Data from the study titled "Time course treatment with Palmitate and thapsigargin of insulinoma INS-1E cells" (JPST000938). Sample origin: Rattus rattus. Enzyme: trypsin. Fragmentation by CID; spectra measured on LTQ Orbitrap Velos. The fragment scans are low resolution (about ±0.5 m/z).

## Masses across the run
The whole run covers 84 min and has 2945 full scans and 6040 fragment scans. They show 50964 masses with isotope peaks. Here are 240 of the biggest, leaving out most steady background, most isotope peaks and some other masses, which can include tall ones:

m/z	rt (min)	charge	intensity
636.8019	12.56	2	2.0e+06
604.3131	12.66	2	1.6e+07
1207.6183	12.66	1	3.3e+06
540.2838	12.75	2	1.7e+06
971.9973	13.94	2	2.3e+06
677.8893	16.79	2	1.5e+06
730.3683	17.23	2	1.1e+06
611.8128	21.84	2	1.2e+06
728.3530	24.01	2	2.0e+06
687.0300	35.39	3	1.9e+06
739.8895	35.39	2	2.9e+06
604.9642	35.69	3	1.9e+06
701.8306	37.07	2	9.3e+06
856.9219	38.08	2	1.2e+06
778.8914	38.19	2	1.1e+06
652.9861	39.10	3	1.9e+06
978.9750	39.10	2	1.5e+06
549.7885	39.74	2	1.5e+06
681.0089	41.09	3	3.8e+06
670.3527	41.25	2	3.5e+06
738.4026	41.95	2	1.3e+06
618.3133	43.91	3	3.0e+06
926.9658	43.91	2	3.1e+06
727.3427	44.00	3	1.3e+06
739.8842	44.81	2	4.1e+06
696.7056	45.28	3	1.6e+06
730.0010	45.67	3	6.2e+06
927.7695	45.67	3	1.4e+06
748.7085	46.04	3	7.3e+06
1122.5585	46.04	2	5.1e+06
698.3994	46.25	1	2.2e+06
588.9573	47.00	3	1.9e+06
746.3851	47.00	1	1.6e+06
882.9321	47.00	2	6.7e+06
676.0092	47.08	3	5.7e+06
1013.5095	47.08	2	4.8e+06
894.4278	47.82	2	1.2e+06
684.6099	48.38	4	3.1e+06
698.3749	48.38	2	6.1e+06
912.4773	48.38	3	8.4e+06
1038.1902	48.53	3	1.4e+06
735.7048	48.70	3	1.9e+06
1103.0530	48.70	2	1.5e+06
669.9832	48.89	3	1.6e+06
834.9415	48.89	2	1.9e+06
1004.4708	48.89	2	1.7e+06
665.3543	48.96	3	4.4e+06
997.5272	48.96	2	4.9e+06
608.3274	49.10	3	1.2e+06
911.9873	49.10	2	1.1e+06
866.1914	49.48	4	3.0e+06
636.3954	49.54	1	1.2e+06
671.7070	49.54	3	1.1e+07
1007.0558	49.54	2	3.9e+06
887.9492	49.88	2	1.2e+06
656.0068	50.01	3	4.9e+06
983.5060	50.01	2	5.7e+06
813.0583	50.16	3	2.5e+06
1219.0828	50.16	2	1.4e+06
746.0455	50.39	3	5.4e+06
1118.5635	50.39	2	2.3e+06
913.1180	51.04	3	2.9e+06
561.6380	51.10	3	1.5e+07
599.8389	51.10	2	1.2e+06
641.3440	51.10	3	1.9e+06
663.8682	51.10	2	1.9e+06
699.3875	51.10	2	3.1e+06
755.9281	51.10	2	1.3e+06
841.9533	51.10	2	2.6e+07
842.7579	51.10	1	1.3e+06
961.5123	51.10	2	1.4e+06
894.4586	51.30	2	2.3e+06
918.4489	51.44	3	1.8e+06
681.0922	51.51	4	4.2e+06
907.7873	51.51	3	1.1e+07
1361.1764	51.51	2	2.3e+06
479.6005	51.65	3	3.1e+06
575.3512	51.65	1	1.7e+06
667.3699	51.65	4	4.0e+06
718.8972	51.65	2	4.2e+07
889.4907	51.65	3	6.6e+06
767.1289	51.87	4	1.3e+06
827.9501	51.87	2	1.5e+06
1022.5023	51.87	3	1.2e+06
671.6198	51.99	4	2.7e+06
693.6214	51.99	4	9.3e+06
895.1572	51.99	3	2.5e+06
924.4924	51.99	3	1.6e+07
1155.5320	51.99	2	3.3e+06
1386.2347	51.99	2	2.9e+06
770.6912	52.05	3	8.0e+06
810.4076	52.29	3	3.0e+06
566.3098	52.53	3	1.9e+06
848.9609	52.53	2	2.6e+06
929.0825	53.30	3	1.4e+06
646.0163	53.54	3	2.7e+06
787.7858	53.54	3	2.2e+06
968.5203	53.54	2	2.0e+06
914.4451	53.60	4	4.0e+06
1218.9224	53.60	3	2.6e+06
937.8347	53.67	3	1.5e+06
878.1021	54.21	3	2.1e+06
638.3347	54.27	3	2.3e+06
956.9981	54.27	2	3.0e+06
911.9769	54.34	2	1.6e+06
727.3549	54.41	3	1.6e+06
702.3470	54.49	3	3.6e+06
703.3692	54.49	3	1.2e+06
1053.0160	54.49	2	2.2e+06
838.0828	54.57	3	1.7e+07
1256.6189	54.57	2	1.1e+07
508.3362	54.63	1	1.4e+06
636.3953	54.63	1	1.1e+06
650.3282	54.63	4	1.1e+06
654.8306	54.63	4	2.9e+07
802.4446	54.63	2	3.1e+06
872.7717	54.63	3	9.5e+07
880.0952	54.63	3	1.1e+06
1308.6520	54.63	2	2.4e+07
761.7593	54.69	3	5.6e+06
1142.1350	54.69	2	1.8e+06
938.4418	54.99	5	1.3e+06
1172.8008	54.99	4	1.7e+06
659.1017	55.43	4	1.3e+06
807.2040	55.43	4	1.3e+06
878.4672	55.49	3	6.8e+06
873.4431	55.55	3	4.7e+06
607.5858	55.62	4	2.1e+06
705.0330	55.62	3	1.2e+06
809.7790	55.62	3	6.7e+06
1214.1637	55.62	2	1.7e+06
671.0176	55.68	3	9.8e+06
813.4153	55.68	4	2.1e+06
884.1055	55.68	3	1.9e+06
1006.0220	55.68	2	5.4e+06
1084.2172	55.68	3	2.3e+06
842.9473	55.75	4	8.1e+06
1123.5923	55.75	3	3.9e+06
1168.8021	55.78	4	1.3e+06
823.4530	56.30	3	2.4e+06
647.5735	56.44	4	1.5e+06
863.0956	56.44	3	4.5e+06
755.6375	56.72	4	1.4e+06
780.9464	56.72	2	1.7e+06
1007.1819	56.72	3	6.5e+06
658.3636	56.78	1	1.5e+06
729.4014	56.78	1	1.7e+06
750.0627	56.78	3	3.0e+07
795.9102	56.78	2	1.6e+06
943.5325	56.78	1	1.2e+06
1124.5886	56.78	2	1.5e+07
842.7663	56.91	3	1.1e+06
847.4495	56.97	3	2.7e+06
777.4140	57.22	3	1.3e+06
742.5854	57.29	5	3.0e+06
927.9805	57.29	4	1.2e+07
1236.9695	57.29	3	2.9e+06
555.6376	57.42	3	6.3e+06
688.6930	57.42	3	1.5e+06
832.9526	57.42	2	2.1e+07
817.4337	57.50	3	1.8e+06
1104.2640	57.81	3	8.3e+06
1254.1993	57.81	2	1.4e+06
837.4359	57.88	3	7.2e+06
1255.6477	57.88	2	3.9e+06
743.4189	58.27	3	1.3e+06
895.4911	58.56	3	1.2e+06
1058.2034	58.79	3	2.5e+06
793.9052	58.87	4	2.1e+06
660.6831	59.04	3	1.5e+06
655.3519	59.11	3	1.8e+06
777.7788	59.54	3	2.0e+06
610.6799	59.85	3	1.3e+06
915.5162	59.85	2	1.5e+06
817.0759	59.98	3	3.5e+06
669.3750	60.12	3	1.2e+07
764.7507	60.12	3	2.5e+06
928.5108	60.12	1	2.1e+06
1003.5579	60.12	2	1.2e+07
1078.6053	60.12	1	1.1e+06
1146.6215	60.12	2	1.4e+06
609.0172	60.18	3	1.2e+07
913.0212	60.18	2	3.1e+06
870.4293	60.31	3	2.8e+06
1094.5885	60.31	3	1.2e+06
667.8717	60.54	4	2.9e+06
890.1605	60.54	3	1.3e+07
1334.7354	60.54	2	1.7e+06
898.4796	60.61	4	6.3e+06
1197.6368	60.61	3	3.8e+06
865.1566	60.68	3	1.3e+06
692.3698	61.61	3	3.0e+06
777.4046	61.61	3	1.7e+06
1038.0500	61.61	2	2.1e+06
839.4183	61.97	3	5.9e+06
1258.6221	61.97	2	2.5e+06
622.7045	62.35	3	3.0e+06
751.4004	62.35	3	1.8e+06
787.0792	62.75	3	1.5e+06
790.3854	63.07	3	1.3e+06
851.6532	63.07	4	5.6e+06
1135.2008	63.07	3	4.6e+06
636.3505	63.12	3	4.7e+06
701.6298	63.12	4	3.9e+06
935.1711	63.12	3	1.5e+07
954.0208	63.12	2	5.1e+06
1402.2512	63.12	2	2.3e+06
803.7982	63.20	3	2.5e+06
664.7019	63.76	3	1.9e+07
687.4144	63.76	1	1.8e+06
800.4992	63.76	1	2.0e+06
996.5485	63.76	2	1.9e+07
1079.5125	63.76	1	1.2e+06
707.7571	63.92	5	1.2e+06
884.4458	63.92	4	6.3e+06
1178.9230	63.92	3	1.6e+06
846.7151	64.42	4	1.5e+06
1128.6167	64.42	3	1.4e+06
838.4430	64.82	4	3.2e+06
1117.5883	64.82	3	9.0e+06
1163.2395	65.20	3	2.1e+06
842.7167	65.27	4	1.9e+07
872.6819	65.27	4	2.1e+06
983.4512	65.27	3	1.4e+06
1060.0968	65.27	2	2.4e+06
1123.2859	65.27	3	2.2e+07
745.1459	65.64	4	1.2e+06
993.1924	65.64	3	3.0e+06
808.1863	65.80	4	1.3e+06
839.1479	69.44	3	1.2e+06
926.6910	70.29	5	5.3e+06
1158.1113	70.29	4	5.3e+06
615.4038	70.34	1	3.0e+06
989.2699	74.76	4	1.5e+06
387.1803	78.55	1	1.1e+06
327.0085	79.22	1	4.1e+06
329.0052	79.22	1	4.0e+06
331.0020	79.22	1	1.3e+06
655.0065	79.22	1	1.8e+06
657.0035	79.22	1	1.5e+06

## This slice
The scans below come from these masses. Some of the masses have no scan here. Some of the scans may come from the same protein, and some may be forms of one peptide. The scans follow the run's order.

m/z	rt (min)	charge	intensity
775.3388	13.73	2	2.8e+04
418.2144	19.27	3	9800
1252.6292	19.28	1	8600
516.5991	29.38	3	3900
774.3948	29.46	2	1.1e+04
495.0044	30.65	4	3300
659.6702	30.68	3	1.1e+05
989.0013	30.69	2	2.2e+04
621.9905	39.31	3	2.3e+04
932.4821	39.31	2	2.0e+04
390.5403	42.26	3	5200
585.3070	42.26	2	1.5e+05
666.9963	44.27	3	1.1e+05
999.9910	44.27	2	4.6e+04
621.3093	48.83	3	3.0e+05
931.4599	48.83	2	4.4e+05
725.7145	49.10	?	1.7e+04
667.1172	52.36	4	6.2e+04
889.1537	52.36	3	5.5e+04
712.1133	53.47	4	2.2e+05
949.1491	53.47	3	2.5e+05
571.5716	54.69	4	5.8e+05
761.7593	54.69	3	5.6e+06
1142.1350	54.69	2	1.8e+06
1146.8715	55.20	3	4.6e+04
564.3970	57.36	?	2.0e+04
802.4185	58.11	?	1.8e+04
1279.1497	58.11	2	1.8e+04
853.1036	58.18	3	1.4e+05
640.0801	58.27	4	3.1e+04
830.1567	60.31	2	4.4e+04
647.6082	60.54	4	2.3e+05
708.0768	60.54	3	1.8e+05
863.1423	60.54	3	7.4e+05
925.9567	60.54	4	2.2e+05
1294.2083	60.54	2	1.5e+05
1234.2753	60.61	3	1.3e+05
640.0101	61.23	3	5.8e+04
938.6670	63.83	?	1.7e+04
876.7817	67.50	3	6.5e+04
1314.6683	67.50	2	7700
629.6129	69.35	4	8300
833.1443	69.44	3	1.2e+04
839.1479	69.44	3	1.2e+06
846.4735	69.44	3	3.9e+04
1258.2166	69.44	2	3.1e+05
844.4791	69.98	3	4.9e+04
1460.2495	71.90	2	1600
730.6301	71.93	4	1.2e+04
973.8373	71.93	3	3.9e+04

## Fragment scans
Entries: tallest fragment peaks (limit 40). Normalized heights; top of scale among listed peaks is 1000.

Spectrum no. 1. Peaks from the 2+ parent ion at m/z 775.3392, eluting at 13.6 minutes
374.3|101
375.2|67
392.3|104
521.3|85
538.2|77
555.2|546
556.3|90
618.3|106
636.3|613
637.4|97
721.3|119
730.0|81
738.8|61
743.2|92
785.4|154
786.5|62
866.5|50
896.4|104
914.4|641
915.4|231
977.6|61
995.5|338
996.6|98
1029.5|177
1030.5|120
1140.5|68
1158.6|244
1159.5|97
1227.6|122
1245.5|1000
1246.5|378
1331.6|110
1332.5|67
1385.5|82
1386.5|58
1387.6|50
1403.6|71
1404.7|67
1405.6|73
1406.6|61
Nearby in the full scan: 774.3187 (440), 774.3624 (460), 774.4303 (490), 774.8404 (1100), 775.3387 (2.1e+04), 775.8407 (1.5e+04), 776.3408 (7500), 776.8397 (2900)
Interpreted peaks:
555.2  y4
785.4  y6
914.4  y7
1029.5  y8
521.3  b2
636.3  b3
866.5  b5
995.5  b6
538.2  y4-NH3
896.4  y7-H2O
618.3  b3-H2O
977.6  b6-H2O
392.3  y3 or b1
1158.6  b7 or y9
556.3  y4 isotope
637.4  b3 isotope
786.5  y6 isotope
915.4  y7 isotope
996.6  b6 isotope
1030.5  y8 isotope
Peptide: [+304.2054]-SEDETEYGC[+57.0215]R
Certainty: 99%

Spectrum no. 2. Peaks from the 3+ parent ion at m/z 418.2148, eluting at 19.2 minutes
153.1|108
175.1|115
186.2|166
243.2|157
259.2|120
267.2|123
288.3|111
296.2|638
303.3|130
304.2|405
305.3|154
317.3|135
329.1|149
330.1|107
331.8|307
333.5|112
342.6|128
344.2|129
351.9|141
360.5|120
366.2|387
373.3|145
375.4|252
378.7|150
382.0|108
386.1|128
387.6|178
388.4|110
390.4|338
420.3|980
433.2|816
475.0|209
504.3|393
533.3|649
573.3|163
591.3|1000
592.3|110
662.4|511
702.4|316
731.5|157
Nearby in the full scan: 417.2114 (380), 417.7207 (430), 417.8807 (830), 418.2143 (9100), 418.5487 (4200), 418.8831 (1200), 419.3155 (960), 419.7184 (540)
Interpreted peaks:
175.1  y1
304.2  y2
433.2  y3
504.3  y4
591.3  y5
296.2  y5++
420.3  b1
533.3  b2
662.4  b3
375.4  b4++
573.3  y5-H2O
366.2  b4-H2O++
592.3  y5 isotope
Peptide: [+304.2054]-DLESAEER
Certainty: 99%

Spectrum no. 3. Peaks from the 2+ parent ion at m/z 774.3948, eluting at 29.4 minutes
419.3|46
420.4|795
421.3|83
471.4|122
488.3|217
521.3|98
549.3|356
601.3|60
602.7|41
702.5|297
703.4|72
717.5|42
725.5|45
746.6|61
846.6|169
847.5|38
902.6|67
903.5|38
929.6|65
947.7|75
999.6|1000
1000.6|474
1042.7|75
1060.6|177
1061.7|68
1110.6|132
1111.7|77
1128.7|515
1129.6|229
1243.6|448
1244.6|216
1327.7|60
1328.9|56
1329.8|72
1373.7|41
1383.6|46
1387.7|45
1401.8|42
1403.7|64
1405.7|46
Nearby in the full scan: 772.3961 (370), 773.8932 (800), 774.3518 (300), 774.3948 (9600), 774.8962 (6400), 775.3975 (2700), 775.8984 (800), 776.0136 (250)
Interpreted peaks:
488.3  y4
601.3  y5
702.5  y6
902.6  y8
999.6  y9
1128.7  y10
420.4  b1
549.3  b2
717.5  b4
846.6  b5
947.7  b6
1060.6  b7
1373.7  b10
471.4  y4-NH3
1110.6  y10-H2O
929.6  b6-H2O
1042.7  b7-H2O
521.3  a2
421.3  b1 isotope
703.4  y6 isotope
847.5  b5 isotope
903.5  y8 isotope
1000.6  y9 isotope
1061.7  b7 isotope
1129.6  y10 isotope
Peptide: [+304.2054]-DEPAETLPSER
Certainty: 99%

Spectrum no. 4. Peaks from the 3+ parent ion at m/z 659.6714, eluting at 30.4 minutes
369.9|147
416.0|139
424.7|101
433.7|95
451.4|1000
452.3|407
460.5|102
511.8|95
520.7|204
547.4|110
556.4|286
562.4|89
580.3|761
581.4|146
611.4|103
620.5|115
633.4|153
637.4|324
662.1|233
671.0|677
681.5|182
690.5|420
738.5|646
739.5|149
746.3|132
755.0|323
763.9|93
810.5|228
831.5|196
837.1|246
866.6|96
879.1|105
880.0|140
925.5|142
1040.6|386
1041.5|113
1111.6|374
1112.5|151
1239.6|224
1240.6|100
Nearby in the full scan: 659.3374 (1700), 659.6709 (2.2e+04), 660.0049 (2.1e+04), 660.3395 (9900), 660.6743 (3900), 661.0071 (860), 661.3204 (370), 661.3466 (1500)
Interpreted peaks:
451.4  y1
637.4  y3
738.5  y4
369.9  y4++
866.6  y5
681.5  b3
810.5  b4
925.5  b5
1040.6  b6
520.7  b6++
1111.6  b7
556.4  b7++
1239.6  b8
620.5  b8++
671.0  b9++
460.5  y6-H2O++
511.8  b6-H2O++
547.4  b7-H2O++
611.4  b8-H2O++
662.1  b9-H2O++
755.0  b11-H2O++
562.4  b2-H2O or y2-H2O
580.3  b2 or y2
690.5  b10-H2O++ or y10-H2O++
739.5  y4 isotope
1041.5  b6 isotope
1112.5  b7 isotope
1240.6  b8 isotope
Peptide: [+304.2054]-FQTEDDAQTGEK[+304.2054]
Certainty: 99%

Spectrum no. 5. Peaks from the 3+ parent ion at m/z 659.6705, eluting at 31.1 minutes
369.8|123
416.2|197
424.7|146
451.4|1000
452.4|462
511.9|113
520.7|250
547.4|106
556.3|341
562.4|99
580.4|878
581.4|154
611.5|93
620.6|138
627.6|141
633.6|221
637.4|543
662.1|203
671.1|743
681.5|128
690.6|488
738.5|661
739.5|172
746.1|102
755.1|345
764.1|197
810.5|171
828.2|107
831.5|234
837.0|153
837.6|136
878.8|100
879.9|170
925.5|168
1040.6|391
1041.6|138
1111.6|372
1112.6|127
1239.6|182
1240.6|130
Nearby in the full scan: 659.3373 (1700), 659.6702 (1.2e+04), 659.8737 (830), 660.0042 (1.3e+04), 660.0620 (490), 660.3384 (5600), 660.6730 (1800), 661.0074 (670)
The same precursor as scan 4. Recurring here: that scan's b7++, b8, b8++, b9++, y1, y3, y4 and y4++.
Interpreted peaks:
451.4  y1
637.4  y3
738.5  y4
369.8  y4++
681.5  b3
810.5  b4
925.5  b5
1040.6  b6
520.7  b6++
1111.6  b7
556.3  b7++
1239.6  b8
620.6  b8++
671.1  b9++
764.1  b11++
511.9  b6-H2O++
547.4  b7-H2O++
611.5  b8-H2O++
662.1  b9-H2O++
755.1  b11-H2O++
562.4  b2-H2O or y2-H2O
580.4  y2 or b2
690.6  b10-H2O++ or y10-H2O++
739.5  y4 isotope
1041.6  b6 isotope
1112.6  b7 isotope
1240.6  b8 isotope
Peptide: [+304.2054]-FQTEDDAQTGEK[+304.2054]
Certainty: 99%

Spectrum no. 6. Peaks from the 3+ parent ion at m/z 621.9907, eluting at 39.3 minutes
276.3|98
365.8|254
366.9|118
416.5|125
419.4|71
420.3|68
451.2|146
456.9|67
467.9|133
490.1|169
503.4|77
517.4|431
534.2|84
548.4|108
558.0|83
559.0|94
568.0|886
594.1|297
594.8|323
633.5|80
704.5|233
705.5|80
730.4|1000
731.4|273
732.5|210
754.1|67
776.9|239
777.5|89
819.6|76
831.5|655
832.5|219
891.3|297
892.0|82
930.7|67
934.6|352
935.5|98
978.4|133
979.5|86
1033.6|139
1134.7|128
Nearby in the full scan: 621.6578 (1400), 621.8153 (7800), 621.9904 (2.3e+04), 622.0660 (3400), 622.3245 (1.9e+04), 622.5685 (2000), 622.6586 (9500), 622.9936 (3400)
Interpreted peaks:
276.3  y2
534.2  y4
633.5  y5
730.4  y6
365.8  y6++
831.5  y7
416.5  y7++
930.7  y8
419.4  b1
819.6  b5
934.6  b6
467.9  b6++
1033.6  b7
517.4  b7++
1134.7  b8
568.0  b8++
456.9  y8-H2O++
558.0  y10-H2O++
559.0  b8-H2O++
704.5  a4
731.4  y6 isotope
832.5  y7 isotope
935.5  b6 isotope
Peptide: [+304.2054]-NAEISDVTPVEETR
Certainty: 99%

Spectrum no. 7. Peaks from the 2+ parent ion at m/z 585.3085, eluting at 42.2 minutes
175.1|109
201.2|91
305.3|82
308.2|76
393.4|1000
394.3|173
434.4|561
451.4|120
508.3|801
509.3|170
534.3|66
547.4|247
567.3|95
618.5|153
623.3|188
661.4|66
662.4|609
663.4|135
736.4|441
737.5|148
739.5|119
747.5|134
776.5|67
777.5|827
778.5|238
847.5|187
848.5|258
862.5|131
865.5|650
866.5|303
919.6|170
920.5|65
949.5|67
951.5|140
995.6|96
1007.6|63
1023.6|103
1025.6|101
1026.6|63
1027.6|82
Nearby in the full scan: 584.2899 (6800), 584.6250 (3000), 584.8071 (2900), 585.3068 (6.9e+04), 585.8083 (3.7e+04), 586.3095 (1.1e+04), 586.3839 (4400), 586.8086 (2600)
Interpreted peaks:
175.1  y1
393.4  y3
508.3  y4
623.3  y5
736.4  y6
434.4  b1
547.4  b2
662.4  b3
777.5  b4
848.5  b5
995.6  b6
305.3  y2-NH3
394.3  y3 isotope
509.3  y4 isotope
663.4  b3 isotope
737.5  y6 isotope
778.5  b4 isotope
Peptide: [+304.2054]-ELDDAFR
Certainty: 99%

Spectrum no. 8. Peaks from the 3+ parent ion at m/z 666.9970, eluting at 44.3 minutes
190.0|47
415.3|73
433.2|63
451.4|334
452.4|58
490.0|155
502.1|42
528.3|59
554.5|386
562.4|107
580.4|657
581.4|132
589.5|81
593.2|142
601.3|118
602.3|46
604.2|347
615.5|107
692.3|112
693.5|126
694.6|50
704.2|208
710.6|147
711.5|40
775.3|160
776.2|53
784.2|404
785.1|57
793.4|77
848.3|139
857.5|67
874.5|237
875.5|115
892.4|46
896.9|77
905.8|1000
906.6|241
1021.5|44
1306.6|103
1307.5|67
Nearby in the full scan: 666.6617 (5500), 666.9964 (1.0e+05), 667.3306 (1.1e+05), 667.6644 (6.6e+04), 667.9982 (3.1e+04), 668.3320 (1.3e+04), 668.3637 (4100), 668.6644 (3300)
Interpreted peaks:
451.4  y1
580.4  y2
693.5  y3
490.0  y5++
554.5  y6++
704.2  y9++
784.2  y10++
848.3  y11++
905.8  y12++
190.0  b1
433.2  b3
593.2  b4
692.3  b5
793.4  b6
892.4  b7
1021.5  b8
589.5  b9++
1306.6  b10
710.6  b11++
562.4  y2-H2O
415.3  b3-H2O
874.5  b7-H2O
604.2  y7++ or y12+++
452.4  y1 isotope
581.4  y2 isotope
694.6  y3 isotope
875.5  b7-H2O isotope
1307.5  b10 isotope
Peptide: [+42.0106]-M[+15.9949]DQC[+57.0215]VTVERELEK[+304.2054]
Certainty: 99%

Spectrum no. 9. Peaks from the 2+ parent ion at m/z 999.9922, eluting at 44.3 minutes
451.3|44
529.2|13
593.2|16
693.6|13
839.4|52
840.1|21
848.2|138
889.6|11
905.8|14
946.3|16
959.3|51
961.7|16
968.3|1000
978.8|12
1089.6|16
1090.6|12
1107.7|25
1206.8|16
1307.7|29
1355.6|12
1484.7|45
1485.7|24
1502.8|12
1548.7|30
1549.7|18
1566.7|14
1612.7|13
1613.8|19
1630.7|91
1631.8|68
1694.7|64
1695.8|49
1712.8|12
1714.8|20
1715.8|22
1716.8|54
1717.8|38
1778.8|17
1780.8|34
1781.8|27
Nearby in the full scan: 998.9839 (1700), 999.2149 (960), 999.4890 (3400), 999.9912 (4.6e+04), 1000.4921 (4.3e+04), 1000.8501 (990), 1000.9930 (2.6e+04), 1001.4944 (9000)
Same neutral mass as scan 8, in a different charge state and at about the same time. The peaks in common include scan 8's b4, y1 and y11++.
Interpreted peaks:
451.3  y1
1107.7  y6
1307.7  y8
848.2  y11++
593.2  b4
1548.7  b12
1089.6  y6-H2O
1549.7  b12 isotope
Peptide: [+42.0106]-M[+15.9949]DQC[+57.0215]VTVERELEK[+304.2054]
Certainty: 99%

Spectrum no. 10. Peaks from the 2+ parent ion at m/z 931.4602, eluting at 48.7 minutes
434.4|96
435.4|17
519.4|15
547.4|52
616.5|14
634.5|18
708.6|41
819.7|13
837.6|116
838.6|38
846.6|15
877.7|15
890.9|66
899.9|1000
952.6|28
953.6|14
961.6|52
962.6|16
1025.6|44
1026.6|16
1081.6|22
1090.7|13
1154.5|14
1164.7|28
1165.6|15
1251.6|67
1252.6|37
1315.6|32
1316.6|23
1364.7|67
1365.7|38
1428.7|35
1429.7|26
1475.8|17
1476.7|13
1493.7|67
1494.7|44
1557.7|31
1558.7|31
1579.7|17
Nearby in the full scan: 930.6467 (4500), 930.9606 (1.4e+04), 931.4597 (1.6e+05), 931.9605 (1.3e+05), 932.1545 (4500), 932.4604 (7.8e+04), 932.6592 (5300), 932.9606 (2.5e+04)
Interpreted peaks:
708.6  y6
837.6  y7
952.6  y8
1081.6  y9
1315.6  y11
1428.7  y12
434.4  b1
547.4  b2
634.5  b3
1025.6  b6
616.5  b3-H2O
838.6  y7 isotope
953.6  y8 isotope
1026.6  b6 isotope
1316.6  y11 isotope
1429.7  y12 isotope
Peptide: [+304.2054]-EISM[+15.9949]EDEATTLFR
Certainty: 99%

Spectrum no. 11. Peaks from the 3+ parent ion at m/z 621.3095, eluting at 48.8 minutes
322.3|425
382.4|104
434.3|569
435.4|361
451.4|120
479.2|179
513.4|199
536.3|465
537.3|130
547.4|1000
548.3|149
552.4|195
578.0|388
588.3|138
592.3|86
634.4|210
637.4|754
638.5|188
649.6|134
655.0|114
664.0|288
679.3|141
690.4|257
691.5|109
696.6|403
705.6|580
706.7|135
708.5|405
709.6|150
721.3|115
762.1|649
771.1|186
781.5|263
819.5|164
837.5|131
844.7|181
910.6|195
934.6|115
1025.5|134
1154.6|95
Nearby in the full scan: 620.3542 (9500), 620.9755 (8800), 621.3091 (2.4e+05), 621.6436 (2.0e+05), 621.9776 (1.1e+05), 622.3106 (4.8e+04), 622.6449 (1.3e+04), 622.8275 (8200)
The same neutral mass as scan 10, in a different charge state and at about the same time. Recurring here: that scan's b1, b2, b3, b6, y6 and y7.
Interpreted peaks:
322.3  y2
435.4  y3
536.3  y4
637.4  y5
708.5  y6
837.5  y7
434.3  b1
547.4  b2
634.4  b3
781.5  b4
910.6  b5
1025.5  b6
513.4  b6++
1154.6  b7
578.0  b7++
664.0  b9++
771.1  b11++
844.7  b12++
690.4  y6-H2O
819.5  y7-H2O
649.6  y11-H2O++
655.0  b9-H2O++
705.6  b10-H2O++
762.1  b11-H2O++
537.3  y4 isotope
548.3  b2 isotope
638.5  y5 isotope
691.5  y6-H2O isotope
709.6  y6 isotope
Peptide: [+304.2054]-EISM[+15.9949]EDEATTLFR
Certainty: 99%

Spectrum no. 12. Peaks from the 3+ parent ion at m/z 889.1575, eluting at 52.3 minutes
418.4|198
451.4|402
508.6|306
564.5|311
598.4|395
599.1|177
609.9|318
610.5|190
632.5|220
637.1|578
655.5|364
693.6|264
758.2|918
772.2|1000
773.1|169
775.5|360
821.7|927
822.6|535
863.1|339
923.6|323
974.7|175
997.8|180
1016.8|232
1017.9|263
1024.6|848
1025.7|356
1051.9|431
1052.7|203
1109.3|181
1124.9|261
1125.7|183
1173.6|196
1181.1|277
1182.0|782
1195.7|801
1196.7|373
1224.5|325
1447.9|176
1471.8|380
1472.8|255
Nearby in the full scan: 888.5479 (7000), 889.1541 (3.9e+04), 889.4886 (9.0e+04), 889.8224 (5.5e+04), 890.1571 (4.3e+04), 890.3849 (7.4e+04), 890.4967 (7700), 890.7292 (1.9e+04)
Interpreted peaks:
451.4  y1
564.5  y2
693.6  y3
822.6  y4
923.6  y5
1024.6  y6
1447.9  y11
1017.9  y16++
1124.9  y18++
418.4  b1
632.5  b3
1016.8  b6
609.9  b8++
772.2  b12++
821.7  b13++
1051.9  b17++
863.1  b14-H2O++
1025.7  y6 isotope
Peptide: [+304.2054]-IVDRIDSDGD[-18.0106]GLVTTEELK[+304.2054]
Certainty: 75%
Competing matches: something unlisted (25%)

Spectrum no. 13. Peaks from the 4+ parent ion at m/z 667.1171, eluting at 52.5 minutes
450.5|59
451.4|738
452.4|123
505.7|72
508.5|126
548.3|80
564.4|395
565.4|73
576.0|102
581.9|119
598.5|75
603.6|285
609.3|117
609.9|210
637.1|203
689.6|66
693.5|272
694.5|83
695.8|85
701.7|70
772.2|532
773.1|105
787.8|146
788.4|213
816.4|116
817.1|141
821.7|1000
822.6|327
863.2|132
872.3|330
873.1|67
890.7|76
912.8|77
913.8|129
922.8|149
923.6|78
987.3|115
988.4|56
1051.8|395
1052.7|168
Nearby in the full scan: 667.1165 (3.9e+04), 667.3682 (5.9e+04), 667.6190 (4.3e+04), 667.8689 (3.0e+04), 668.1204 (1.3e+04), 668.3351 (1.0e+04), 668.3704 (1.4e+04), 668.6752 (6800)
Interpreted peaks:
451.4  y1
564.4  y2
693.5  y3
822.6  y4
788.4  b4
609.9  b8++
772.2  b12++
821.7  b13++
872.3  b14++
922.8  b15++
987.3  b16++
1051.8  b17++
863.2  b14-H2O++
913.8  b15-H2O++
452.4  y1 isotope
565.4  y2 isotope
694.5  y3 isotope
Peptide: [+304.2054]-IVDRIDSDGD[-18.0106]GLVTTEELK[+304.2054]
Certainty: 65%
Competing matches: [+304.2054]-IVDRIDSD[-18.0106]GDGLVTTEELK[+304.2054] (10%); [+304.2054]-IVDRIDS[-18.0106]DGDGLVTTEELK[+304.2054] (5%); something unlisted (20%)
Localization is not certain.

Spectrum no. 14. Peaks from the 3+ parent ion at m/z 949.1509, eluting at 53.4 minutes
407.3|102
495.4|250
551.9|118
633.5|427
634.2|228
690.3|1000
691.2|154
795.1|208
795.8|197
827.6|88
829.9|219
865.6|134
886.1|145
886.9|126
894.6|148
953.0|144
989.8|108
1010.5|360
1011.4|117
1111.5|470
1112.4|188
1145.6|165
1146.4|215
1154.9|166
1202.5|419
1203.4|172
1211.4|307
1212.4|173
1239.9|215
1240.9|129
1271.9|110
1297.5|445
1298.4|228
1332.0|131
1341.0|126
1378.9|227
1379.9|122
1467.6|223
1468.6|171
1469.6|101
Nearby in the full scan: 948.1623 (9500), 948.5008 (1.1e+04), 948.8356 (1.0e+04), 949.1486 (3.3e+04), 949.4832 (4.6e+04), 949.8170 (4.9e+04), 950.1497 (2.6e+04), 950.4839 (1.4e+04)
Interpreted peaks:
1467.6  y14
1202.5  y19++
989.8  b3
495.4  b3++
551.9  b4++
633.5  b5++
1378.9  b6
690.3  b6++
795.1  b8++
953.0  b11++
1010.5  b12++
1111.5  b14++
1154.9  b15++
1211.4  b16++
1239.9  b17++
1297.5  b18++
1341.0  b19++
886.1  b10-H2O++
1145.6  b15-H2O++
1379.9  b6 isotope
1468.6  y14 isotope
Peptide: [+304.2054]-HK[+304.2054]DLYLPLSLDDSDSLGDSM[+15.9949]
Certainty: 99%

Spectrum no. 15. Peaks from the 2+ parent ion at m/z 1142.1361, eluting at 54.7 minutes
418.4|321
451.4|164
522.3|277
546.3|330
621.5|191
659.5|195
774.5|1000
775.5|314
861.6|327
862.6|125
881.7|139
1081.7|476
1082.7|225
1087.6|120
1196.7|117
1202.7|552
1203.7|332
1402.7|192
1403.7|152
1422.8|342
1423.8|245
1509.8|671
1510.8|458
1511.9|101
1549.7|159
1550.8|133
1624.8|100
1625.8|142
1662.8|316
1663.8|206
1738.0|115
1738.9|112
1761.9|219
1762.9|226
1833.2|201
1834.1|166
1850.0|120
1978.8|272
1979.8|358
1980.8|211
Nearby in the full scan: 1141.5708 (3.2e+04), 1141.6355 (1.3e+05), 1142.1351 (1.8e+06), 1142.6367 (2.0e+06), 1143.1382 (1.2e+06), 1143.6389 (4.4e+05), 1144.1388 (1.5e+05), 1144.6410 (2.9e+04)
Interpreted peaks:
451.4  y1
522.3  y2
621.5  y3
881.7  y5
1081.7  y7
1196.7  y8
1422.8  y10
1509.8  y11
1624.8  y12
1738.0  y13
418.4  b1
546.3  b2
659.5  b3
774.5  b4
861.6  b5
1087.6  b7
1202.7  b8
1402.7  b10
1549.7  b11
1662.8  b12
1761.9  b13
775.5  b4 isotope
862.6  b5 isotope
1082.7  y7 isotope
1203.7  b8 isotope
1403.7  b10 isotope
1423.8  y10 isotope
1510.8  y11 isotope
1550.8  b11 isotope
1663.8  b12 isotope
1738.9  y13 isotope
1762.9  b13 isotope
Peptide: [+304.2054]-LQLDSPEDAEFIVAK[+304.2054]
Certainty: 99%

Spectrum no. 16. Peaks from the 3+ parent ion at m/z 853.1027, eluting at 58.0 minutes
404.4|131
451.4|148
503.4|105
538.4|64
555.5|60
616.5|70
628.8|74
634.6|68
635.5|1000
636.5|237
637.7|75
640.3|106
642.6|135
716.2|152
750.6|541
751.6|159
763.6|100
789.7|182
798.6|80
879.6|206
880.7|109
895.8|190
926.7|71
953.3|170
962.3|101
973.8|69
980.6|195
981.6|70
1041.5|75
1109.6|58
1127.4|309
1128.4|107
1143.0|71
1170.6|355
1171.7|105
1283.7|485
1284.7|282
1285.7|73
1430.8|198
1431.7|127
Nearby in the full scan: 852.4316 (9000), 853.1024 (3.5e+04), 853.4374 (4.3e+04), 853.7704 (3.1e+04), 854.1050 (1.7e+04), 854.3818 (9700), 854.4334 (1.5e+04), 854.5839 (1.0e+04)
Interpreted peaks:
451.4  y1
538.4  y2
635.5  y3
750.6  y4
879.6  y5
980.6  y6
404.4  b1
503.4  b2
616.5  b3
763.6  b4
926.7  b5
1041.5  b6
1170.6  b7
1283.7  b8
642.6  b8++
1430.8  b9
716.2  b9++
789.7  b10++
962.3  b13++
1109.6  y7-H2O
628.8  y8-H2O++
895.8  b12-H2O++
953.3  b13-H2O++
636.5  y3 isotope
751.6  y4 isotope
880.7  y5 isotope
981.6  y6 isotope
1171.7  b7 isotope
1284.7  b8 isotope
1431.7  b9 isotope
Peptide: [+304.2054]-VVLM[+15.9949]YDEIFM[+15.9949]TEDPSK[+304.2054]
Certainty: 99%

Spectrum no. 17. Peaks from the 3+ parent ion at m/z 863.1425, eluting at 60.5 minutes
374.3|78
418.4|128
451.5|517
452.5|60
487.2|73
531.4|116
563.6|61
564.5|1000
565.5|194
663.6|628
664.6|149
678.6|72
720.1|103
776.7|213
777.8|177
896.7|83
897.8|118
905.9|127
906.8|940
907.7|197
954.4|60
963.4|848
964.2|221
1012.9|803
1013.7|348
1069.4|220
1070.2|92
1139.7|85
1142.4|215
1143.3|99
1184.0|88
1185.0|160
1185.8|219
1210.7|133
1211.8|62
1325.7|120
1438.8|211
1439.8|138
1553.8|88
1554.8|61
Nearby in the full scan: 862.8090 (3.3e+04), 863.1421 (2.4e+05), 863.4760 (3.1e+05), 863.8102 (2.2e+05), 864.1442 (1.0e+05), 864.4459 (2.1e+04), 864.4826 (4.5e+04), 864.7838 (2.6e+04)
Interpreted peaks:
451.5  y1
564.5  y2
663.6  y3
776.7  y4
418.4  b1
531.4  b2
678.6  b3
896.7  b5
1139.7  b7
1210.7  b8
1325.7  b9
1438.8  b10
720.1  b10++
1553.8  b11
906.8  b13++
963.4  b14++
1012.9  b15++
1069.4  b16++
954.4  b14-H2O++
452.5  y1 isotope
565.5  y2 isotope
664.6  y3 isotope
1211.8  b8 isotope
1439.8  b10 isotope
1554.8  b11 isotope
Peptide: [+304.2054]-LLFM[+15.9949]ANEADLDEELVIK[+304.2054]
Certainty: 99%

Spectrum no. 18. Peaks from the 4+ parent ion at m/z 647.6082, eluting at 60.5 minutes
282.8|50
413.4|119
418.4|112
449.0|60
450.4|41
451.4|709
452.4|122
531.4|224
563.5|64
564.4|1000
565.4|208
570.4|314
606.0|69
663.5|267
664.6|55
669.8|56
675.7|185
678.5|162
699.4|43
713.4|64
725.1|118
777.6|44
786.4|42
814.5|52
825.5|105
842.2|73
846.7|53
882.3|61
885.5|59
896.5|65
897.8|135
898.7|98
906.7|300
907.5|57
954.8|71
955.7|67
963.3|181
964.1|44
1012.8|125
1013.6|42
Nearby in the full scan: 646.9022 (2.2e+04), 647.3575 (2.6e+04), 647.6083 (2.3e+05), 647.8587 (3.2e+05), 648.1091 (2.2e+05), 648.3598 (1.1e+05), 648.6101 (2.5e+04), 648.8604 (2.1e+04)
Same neutral mass as scan 17, in a different charge state and at about the same time. Recurring here: that scan's b3, b5, b13++, b14++, b15++, y1, y2 and y3.
Interpreted peaks:
451.4  y1
564.4  y2
282.8  y2++
663.5  y3
725.1  y10++
846.7  y12++
882.3  y13++
418.4  b1
531.4  b2
678.5  b3
825.5  b4
413.4  b4++
896.5  b5
570.4  b7++
606.0  b8++
777.6  b11++
842.2  b12++
906.7  b13++
963.3  b14++
1012.8  b15++
452.4  y1 isotope
565.4  y2 isotope
664.6  y3 isotope
Peptide: [+304.2054]-LLFM[+15.9949]ANEADLDEELVIK[+304.2054]
Certainty: 99%

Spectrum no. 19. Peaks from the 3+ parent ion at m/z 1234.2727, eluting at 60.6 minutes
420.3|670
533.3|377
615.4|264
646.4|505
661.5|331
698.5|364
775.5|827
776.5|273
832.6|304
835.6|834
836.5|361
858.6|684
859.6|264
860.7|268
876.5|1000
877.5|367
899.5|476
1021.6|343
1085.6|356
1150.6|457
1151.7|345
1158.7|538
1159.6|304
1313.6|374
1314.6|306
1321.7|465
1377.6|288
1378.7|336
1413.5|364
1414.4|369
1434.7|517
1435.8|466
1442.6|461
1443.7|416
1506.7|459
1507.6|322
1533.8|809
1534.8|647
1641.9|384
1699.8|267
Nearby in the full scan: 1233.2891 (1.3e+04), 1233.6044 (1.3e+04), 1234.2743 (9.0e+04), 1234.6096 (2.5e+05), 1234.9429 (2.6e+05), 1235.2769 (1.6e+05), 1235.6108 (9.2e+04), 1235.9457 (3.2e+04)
Interpreted peaks:
615.4  y5
899.5  y7
1085.6  y9
1377.6  y11
1506.7  y12
1413.5  y24++
420.3  b1
533.3  b2
646.4  b3
775.5  b4
876.5  b5
1158.7  b8
1321.7  b9
1434.7  b10
1533.8  b11
1699.8  b27++
776.5  b4 isotope
877.5  b5 isotope
1159.6  b8 isotope
1435.8  b10 isotope
1507.6  y12 isotope
1534.8  b11 isotope
Peptide: [+304.2054]-DLLETPGQYLVYNGDLVEYEADHM[+15.9949]AQLQR
Certainty: 99%

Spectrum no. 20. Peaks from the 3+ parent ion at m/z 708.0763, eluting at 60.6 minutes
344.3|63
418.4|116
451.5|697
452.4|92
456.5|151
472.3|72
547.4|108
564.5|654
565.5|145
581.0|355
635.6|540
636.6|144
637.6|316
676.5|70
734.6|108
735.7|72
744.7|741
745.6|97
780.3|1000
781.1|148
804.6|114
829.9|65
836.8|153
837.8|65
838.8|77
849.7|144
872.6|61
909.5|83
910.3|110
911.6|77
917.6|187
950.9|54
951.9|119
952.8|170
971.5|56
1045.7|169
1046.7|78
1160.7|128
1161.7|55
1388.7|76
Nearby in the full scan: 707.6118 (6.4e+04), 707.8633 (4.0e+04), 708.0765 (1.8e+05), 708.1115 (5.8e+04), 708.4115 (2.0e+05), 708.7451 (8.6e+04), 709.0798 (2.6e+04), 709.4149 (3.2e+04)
Interpreted peaks:
451.5  y1
564.5  y2
635.6  y3
734.6  y4
849.7  y5
418.4  b1
547.4  b2
676.5  b3
804.6  b4
917.6  b5
1045.7  b6
1160.7  b7
581.0  b7++
637.6  b8++
1388.7  b9
744.7  b10++
780.3  b11++
836.8  b12++
452.4  y1 isotope
565.5  y2 isotope
636.6  y3 isotope
1046.7  b6 isotope
1161.7  b7 isotope
Peptide: [+304.2054]-LEEQLQDLDVALK[+304.2054]
Certainty: 99%

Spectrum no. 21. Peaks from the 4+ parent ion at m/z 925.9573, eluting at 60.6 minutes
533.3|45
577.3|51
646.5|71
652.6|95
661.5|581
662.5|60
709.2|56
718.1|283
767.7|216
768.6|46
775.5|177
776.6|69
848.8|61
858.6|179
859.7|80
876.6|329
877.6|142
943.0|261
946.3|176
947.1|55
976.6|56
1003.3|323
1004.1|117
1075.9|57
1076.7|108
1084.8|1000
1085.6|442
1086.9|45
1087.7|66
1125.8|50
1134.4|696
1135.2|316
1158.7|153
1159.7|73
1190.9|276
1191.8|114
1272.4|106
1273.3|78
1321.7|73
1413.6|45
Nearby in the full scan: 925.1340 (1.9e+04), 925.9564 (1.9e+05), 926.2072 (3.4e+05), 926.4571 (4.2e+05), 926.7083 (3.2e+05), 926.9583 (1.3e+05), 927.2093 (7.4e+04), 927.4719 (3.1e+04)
The same neutral mass as scan 19, at another charge and at about the same time. Shared peaks include that scan's b2, b3, b4, b5, b8, b9 and y9.
Interpreted peaks:
1085.6  y9
946.3  y16++
1003.3  y17++
1084.8  y18++
1134.4  y19++
1190.9  y20++
1272.4  y21++
533.3  b2
646.5  b3
775.5  b4
876.6  b5
1158.7  b8
1321.7  b9
661.5  b9++
718.1  b10++
767.7  b11++
858.6  b5-H2O
776.6  b4 isotope
859.7  b5-H2O isotope
877.6  b5 isotope
1159.7  b8 isotope
Peptide: [+304.2054]-DLLETPGQYLVYNGDLVEYEADHM[+15.9949]AQLQR
Certainty: 90%

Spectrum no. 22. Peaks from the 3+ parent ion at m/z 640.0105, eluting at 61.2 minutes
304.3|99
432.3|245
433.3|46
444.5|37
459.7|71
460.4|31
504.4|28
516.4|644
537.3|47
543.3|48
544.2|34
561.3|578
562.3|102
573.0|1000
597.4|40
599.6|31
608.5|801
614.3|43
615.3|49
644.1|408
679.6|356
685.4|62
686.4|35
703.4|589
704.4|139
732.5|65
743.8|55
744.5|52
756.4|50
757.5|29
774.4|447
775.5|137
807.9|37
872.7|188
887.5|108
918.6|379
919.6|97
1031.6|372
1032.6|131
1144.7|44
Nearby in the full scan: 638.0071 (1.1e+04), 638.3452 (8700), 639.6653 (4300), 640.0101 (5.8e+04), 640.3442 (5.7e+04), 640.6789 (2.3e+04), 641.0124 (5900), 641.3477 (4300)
Interpreted peaks:
304.3  y2
432.3  y3
561.3  y4
703.4  y6
774.4  y7
887.5  y8
444.5  y8++
504.4  b2
732.5  b4
918.6  b6
1031.6  b7
516.4  b7++
1144.7  b8
573.0  b8++
608.5  b9++
644.1  b10++
679.6  b11++
807.9  b13++
872.7  b14++
543.3  y4-H2O
614.3  y5-H2O
615.3  y5-NH3
685.4  y6-H2O
756.4  y7-H2O
599.6  b9-H2O++
433.3  y3 isotope
562.3  y4 isotope
704.4  y6 isotope
775.5  y7 isotope
919.6  b6 isotope
1032.6  b7 isotope
Peptide: [+304.2054]-AQDLGELLAAAEQER
Certainty: 99%

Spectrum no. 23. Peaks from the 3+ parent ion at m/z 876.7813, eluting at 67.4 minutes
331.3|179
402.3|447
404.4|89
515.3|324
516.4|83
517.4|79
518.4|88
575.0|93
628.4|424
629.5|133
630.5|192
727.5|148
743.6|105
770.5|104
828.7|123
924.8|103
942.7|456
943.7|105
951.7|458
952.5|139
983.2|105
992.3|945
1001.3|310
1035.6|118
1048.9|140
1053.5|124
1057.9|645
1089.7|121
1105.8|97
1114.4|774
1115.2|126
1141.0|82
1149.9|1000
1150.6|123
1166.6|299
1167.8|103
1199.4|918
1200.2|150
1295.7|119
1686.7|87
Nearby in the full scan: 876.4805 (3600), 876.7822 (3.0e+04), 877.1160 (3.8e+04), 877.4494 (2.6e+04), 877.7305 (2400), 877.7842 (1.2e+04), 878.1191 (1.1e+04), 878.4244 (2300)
Interpreted peaks:
331.3  y3
402.3  y4
515.3  y5
628.4  y6
727.5  y7
828.7  y8
942.7  y9
1089.7  y10
1053.5  b7
1166.6  b8
1295.7  b9
770.5  b11++
1686.7  b12
951.7  b14++
1001.3  b15++
1057.9  b16++
1114.4  b17++
1149.9  b18++
1199.4  b19++
1035.6  b7-H2O
992.3  b15-H2O++
516.4  y5 isotope
629.5  y6 isotope
943.7  y9 isotope
1167.8  b8 isotope
Peptide: [+304.2054]-STNSEETIEDEFNTVLLAVGR
Certainty: 99%

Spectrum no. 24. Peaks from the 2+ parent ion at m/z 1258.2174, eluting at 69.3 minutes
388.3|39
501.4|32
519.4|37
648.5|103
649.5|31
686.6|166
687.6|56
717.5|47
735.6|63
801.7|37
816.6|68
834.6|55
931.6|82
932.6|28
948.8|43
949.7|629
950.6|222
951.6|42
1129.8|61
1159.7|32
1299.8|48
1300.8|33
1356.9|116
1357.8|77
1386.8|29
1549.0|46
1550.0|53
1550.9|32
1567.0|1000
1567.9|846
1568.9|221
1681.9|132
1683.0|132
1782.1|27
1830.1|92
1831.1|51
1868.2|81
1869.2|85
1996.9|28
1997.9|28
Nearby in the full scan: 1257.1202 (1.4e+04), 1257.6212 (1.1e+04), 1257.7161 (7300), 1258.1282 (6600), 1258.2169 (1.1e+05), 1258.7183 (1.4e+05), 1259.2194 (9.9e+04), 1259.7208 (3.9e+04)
Interpreted peaks:
686.6  y6
801.7  y7
1129.8  y10
1299.8  y12
1356.9  y13
1567.0  y15
1681.9  y16
1868.2  y18
519.4  b2
648.5  b3
735.6  b4
834.6  b5
949.7  b6
1159.7  b8
1386.8  b11
1830.1  b15
1549.0  y15-H2O
1550.0  y15-NH3
501.4  b2-H2O
717.5  b4-H2O
816.6  b5-H2O
931.6  b6-H2O
649.5  b3 isotope
687.6  y6 isotope
950.6  b6 isotope
1300.8  y12 isotope
1357.8  y13 isotope
1550.9  y15-NH3 isotope
1567.9  y15 isotope
1683.0  y16 isotope
1831.1  b15 isotope
1869.2  y18 isotope
Peptide: [+304.2054]-TLESVDPLGGLNTIDILTAIR
Certainty: 99%

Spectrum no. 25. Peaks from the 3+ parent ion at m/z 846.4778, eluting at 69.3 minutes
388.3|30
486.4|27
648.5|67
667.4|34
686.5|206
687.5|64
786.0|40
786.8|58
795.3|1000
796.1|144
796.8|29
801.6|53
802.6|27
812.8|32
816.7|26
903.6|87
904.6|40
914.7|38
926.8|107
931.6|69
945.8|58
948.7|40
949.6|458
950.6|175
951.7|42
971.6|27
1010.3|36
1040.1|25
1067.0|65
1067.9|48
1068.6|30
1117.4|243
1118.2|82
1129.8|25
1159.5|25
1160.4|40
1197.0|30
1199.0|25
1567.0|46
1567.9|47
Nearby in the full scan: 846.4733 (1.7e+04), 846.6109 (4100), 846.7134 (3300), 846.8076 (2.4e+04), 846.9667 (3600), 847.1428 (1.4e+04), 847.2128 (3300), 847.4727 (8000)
Interpreted peaks:
686.5  y6
801.6  y7
914.7  y8
1129.8  y10
1567.0  y15
945.8  y18++
1010.3  y19++
648.5  b3
971.6  b6
1068.6  b7
926.8  b15++
687.5  y6 isotope
802.6  y7 isotope
1567.9  y15 isotope
Peptide: [+304.2054]-TLESVDPLGGLNTIDILTAIR plus a sodium ion in place of a proton (+21.982 Da), site not determined
Certainty: 40%
Competing matches: something unlisted (60%)

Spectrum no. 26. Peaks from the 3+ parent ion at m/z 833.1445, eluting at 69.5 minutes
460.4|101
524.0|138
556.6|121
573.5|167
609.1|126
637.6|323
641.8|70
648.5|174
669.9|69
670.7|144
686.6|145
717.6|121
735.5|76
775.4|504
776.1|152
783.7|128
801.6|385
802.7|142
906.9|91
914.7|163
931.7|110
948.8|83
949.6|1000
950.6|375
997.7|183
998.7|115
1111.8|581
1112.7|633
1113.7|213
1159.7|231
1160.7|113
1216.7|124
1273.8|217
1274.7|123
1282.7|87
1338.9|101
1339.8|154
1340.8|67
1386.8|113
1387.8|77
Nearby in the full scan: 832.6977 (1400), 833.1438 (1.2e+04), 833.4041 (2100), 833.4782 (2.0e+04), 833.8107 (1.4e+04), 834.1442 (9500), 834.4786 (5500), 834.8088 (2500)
Compared with scan 24, this peptide measures about 18.01 Da lighter. Recurring here: scan 24's b3, b4, b6, b8, b11, y6 and y7. Shifted by that mass: scan 24's y10 to 1111.8, y13 to 1338.9.
Interpreted peaks:
460.4  y4
573.5  y5
686.6  y6
801.6  y7
914.7  y8
997.7  y9
1111.8  y10
556.6  y10++
641.8  y12++
1338.9  y13
669.9  y13++
775.4  y15++
648.5  b3
735.5  b4
949.6  b6
524.0  b7++
1159.7  b8
1216.7  b9
609.1  b9++
1273.8  b10
637.6  b10++
1386.8  b11
906.9  b15++
931.7  b6-H2O
717.6  b4-H2O or y14-H2O++
783.7  b13-H2O++ or y7-H2O
802.7  y7 isotope
950.6  b6 isotope
998.7  y9 isotope
1160.7  b8 isotope
1274.7  b10 isotope
1387.8  b11 isotope
Peptide: [+304.2054]-TLESVDPLGGLNT[-18.0106]IDILTAIR
Certainty: 65%
Competing matches: [+304.2054]-TLESVDPLGGLNTID[-18.0106]ILTAIR (25%)
Localization is not certain.

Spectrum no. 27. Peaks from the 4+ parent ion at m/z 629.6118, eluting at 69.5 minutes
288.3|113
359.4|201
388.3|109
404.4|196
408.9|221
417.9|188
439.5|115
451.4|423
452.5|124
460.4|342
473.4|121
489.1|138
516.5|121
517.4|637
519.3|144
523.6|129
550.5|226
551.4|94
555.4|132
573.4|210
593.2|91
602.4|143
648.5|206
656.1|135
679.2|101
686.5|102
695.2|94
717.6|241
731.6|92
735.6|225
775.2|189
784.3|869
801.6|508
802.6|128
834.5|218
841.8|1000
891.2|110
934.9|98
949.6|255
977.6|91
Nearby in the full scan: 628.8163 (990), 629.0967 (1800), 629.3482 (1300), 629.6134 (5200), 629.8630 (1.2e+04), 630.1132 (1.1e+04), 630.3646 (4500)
Same neutral mass as scan 24, at another charge and at about the same time. Shared peaks include that scan's b2, b3, b5, b6 and y6.
Interpreted peaks:
288.3  y2
359.4  y3
460.4  y4
573.4  y5
686.5  y6
679.2  y13++
784.3  y15++
841.8  y16++
891.2  y17++
934.9  y18++
519.3  b2
648.5  b3
834.5  b5
949.6  b6
555.4  y5-H2O
735.6  b4 or y14++
801.6  y7 or b13++
Peptide: [+304.2054]-TLESVDPLGGLNTIDILTAIR
Certainty: 99%

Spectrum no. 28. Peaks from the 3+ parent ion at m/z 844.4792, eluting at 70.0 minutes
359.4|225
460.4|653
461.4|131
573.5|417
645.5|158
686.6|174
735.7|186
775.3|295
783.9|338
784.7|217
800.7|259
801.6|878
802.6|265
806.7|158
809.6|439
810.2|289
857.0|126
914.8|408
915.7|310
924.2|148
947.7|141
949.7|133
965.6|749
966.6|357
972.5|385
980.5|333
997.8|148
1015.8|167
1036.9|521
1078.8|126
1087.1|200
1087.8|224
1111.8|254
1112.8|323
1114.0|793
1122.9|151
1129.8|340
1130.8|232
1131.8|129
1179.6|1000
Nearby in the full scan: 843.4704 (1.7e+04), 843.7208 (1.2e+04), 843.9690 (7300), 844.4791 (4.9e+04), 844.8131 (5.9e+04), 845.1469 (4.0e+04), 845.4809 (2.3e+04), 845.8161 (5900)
Interpreted peaks:
359.4  y3
460.4  y4
573.5  y5
686.6  y6
801.6  y7
1015.8  y9
1129.8  y10
735.7  y14++
949.7  b6
645.5  b10++
809.6  b13++
980.5  b16++
1036.9  b17++
1087.1  b18++
1122.9  b19++
1179.6  b20++
997.8  y9-H2O
1111.8  y10-H2O
800.7  b13-H2O++
857.0  b14-H2O++
914.8  y8 or b15-H2O++
461.4  y4 isotope
802.6  y7 isotope
1130.8  y10 isotope
Peptide: [+304.2054]-TLESVDP[+15.9949]LGGLNTIDILTAIR
Certainty: 30%
Competing matches: something unlisted (70%)

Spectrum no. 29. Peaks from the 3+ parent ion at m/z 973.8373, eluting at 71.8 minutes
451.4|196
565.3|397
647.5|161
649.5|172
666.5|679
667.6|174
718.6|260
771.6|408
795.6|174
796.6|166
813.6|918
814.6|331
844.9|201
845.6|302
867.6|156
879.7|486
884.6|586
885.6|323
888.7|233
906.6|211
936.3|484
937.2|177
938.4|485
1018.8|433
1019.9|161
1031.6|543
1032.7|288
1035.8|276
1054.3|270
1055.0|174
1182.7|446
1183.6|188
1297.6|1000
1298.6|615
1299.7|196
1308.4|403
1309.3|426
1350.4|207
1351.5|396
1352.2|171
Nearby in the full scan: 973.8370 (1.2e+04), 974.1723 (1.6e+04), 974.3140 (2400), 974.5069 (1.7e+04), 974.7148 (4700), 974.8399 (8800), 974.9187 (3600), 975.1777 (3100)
Interpreted peaks:
451.4  y1
565.3  y2
666.5  y3
813.6  y4
884.6  y5
1031.6  y6
647.5  b3
906.6  b6
1035.8  b7
1182.7  b8
1297.6  b9
771.6  b11++
844.9  b12++
888.7  b13++
1018.8  b15++
1054.3  b16++
795.6  y4-H2O
867.6  y5-NH3
879.7  b13-H2O++
649.5  y3-NH3 or b9++
667.6  y3 isotope
814.6  y4 isotope
885.6  y5 isotope
1032.7  y6 isotope
1183.6  b8 isotope
1298.6  b9 isotope
Peptide: [+304.2054]-QDVTSAEFDPFFSLFAFTNK[+304.2054]
Certainty: 99%

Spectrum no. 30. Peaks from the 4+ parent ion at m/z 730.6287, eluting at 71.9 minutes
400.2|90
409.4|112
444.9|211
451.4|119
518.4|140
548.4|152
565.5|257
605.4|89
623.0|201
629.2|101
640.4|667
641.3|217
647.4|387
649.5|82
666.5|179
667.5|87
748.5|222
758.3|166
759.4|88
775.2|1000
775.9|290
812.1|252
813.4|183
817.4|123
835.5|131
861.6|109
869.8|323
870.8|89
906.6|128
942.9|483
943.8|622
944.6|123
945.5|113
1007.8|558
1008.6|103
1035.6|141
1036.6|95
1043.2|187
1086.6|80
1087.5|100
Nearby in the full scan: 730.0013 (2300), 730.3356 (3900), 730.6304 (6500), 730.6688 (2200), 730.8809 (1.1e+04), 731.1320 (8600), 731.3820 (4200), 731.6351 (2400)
Same neutral mass as scan 29, at another charge and at about the same time. Recurring here: scan 29's b3, b6, b7, y1, y2, y3 and y4.
Interpreted peaks:
451.4  y1
565.5  y2
666.5  y3
813.4  y4
812.1  y11++
869.8  y12++
942.9  y13++
1007.8  y14++
1043.2  y15++
1086.6  y16++
548.4  b2
647.4  b3
748.5  b4
835.5  b5
906.6  b6
1035.6  b7
817.4  b5-H2O
649.5  b9++ or y3-NH3
667.5  y3 isotope
1036.6  b7 isotope
Peptide: [+304.2054]-QDVTSAEFDPFFSLFAFTNK[+304.2054]
Certainty: 99%

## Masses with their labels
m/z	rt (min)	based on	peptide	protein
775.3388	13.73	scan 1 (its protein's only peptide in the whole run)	[+304.2054]-SEDETEYGC[+57.0215]R	Cert1 (rests on one peptide)
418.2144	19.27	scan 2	[+304.2054]-DLESAEER	Psmd3
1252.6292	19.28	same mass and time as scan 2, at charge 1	[+304.2054]-DLESAEER	Psmd3
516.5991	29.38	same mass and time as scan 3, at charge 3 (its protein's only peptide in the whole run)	[+304.2054]-DEPAETLPSER	Rad18 (rests on one peptide)
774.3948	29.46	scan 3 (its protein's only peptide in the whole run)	[+304.2054]-DEPAETLPSER	Rad18 (rests on one peptide)
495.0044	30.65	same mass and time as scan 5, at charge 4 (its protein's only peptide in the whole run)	[+304.2054]-FQTEDDAQTGEK[+304.2054]	Scrib (rests on one peptide)
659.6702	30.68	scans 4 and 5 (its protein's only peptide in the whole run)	[+304.2054]-FQTEDDAQTGEK[+304.2054]	Scrib (rests on one peptide)
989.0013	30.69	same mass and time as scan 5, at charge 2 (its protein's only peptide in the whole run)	[+304.2054]-FQTEDDAQTGEK[+304.2054]	Scrib (rests on one peptide)
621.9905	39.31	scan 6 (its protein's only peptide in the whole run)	[+304.2054]-NAEISDVTPVEETR	Gnl3 (rests on one peptide)
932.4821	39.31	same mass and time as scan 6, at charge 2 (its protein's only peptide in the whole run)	[+304.2054]-NAEISDVTPVEETR	Gnl3 (rests on one peptide)
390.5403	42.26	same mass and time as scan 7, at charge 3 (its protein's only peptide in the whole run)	[+304.2054]-ELDDAFR	Cdc42bpa (rests on one peptide)
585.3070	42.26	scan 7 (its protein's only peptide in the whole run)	[+304.2054]-ELDDAFR	Cdc42bpa (rests on one peptide)
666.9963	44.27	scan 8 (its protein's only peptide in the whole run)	[+42.0106]-M[+15.9949]DQC[+57.0215]VTVERELEK[+304.2054]	Rmnd5a (rests on one peptide)
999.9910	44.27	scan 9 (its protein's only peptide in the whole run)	[+42.0106]-M[+15.9949]DQC[+57.0215]VTVERELEK[+304.2054]	Rmnd5a (rests on one peptide)
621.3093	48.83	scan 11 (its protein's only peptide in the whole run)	[+304.2054]-EISM[+15.9949]EDEATTLFR	Rasa1 (rests on one peptide)
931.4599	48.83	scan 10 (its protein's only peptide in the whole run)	[+304.2054]-EISM[+15.9949]EDEATTLFR	Rasa1 (rests on one peptide)
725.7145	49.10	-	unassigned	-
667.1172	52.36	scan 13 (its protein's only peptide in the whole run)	[+304.2054]-IVDRIDSDGD[-18.0106]GLVTTEELK[+304.2054] (uncertain)	Rcn1, if the peptide is right (rests on one peptide)
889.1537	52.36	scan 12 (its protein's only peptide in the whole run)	[+304.2054]-IVDRIDSDGD[-18.0106]GLVTTEELK[+304.2054] (uncertain)	Rcn1, if the peptide is right (rests on one peptide)
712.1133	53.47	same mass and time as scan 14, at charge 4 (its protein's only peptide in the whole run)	[+304.2054]-HK[+304.2054]DLYLPLSLDDSDSLGDSM[+15.9949]	Dcx (rests on one peptide)
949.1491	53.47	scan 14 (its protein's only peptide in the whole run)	[+304.2054]-HK[+304.2054]DLYLPLSLDDSDSLGDSM[+15.9949]	Dcx (rests on one peptide)
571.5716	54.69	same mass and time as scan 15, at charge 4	[+304.2054]-LQLDSPEDAEFIVAK[+304.2054]	Psmd3
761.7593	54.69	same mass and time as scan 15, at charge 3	[+304.2054]-LQLDSPEDAEFIVAK[+304.2054]	Psmd3
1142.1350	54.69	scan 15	[+304.2054]-LQLDSPEDAEFIVAK[+304.2054]	Psmd3
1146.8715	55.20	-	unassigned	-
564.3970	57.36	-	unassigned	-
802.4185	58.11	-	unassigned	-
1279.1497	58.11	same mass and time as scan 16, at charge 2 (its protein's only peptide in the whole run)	[+304.2054]-VVLM[+15.9949]YDEIFM[+15.9949]TEDPSK[+304.2054]	Armh3 (rests on one peptide)
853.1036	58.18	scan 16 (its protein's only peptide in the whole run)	[+304.2054]-VVLM[+15.9949]YDEIFM[+15.9949]TEDPSK[+304.2054]	Armh3 (rests on one peptide)
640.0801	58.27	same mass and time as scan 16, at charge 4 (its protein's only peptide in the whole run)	[+304.2054]-VVLM[+15.9949]YDEIFM[+15.9949]TEDPSK[+304.2054]	Armh3 (rests on one peptide)
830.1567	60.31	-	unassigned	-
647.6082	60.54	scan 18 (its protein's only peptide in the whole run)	[+304.2054]-LLFM[+15.9949]ANEADLDEELVIK[+304.2054]	Eif2b3 (rests on one peptide)
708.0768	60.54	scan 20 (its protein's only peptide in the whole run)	[+304.2054]-LEEQLQDLDVALK[+304.2054]	Rsf1 (rests on one peptide)
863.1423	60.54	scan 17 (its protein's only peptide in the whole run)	[+304.2054]-LLFM[+15.9949]ANEADLDEELVIK[+304.2054]	Eif2b3 (rests on one peptide)
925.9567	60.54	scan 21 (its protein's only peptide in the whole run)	[+304.2054]-DLLETPGQYLVYNGDLVEYEADHM[+15.9949]AQLQR	Exoc8 (rests on one peptide)
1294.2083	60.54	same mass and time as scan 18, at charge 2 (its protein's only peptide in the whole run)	[+304.2054]-LLFM[+15.9949]ANEADLDEELVIK[+304.2054]	Eif2b3 (rests on one peptide)
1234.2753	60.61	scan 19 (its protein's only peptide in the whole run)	[+304.2054]-DLLETPGQYLVYNGDLVEYEADHM[+15.9949]AQLQR	Exoc8 (rests on one peptide)
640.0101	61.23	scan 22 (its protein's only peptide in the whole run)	[+304.2054]-AQDLGELLAAAEQER	Lrrc45 (rests on one peptide)
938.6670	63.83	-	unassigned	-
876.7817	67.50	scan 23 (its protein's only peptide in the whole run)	[+304.2054]-STNSEETIEDEFNTVLLAVGR	Txnrd1 (rests on one peptide)
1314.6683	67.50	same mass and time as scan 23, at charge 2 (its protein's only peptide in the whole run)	[+304.2054]-STNSEETIEDEFNTVLLAVGR	Txnrd1 (rests on one peptide)
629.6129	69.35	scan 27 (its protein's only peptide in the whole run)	[+304.2054]-TLESVDPLGGLNTIDILTAIR	Dnm1l (rests on one peptide)
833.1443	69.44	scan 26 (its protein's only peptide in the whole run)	[+304.2054]-TLESVDPLGGLNT[-18.0106]IDILTAIR (site uncertain)	Dnm1l (rests on one peptide)
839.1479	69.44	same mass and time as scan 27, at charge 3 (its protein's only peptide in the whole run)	[+304.2054]-TLESVDPLGGLNTIDILTAIR	Dnm1l (rests on one peptide)
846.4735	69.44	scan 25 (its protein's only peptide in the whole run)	[+304.2054]-TLESVDPLGGLNTIDILTAIR with a sodium ion in place of a proton (+21.982 Da); the site is not settled (only a guess)	Dnm1l, if the peptide is right (rests on one peptide)
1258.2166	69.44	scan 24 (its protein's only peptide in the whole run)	[+304.2054]-TLESVDPLGGLNTIDILTAIR	Dnm1l (rests on one peptide)
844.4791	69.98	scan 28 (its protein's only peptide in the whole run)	[+304.2054]-TLESVDP[+15.9949]LGGLNTIDILTAIR (only a guess)	Dnm1l, if the peptide is right (rests on one peptide)
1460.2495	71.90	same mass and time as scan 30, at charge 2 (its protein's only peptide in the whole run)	[+304.2054]-QDVTSAEFDPFFSLFAFTNK[+304.2054]	Elp2 (rests on one peptide)
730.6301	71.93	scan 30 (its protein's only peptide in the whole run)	[+304.2054]-QDVTSAEFDPFFSLFAFTNK[+304.2054]	Elp2 (rests on one peptide)
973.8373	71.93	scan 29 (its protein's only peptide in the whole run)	[+304.2054]-QDVTSAEFDPFFSLFAFTNK[+304.2054]	Elp2 (rests on one peptide)

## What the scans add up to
- Scans 2 and 15: 2 peptides of 26S proteasome non-ATPase regulatory subunit 3 (Psmd3, A6HIT6, Rattus norvegicus). These scans cover residues 422-436 and 500-507 of its 530 residues.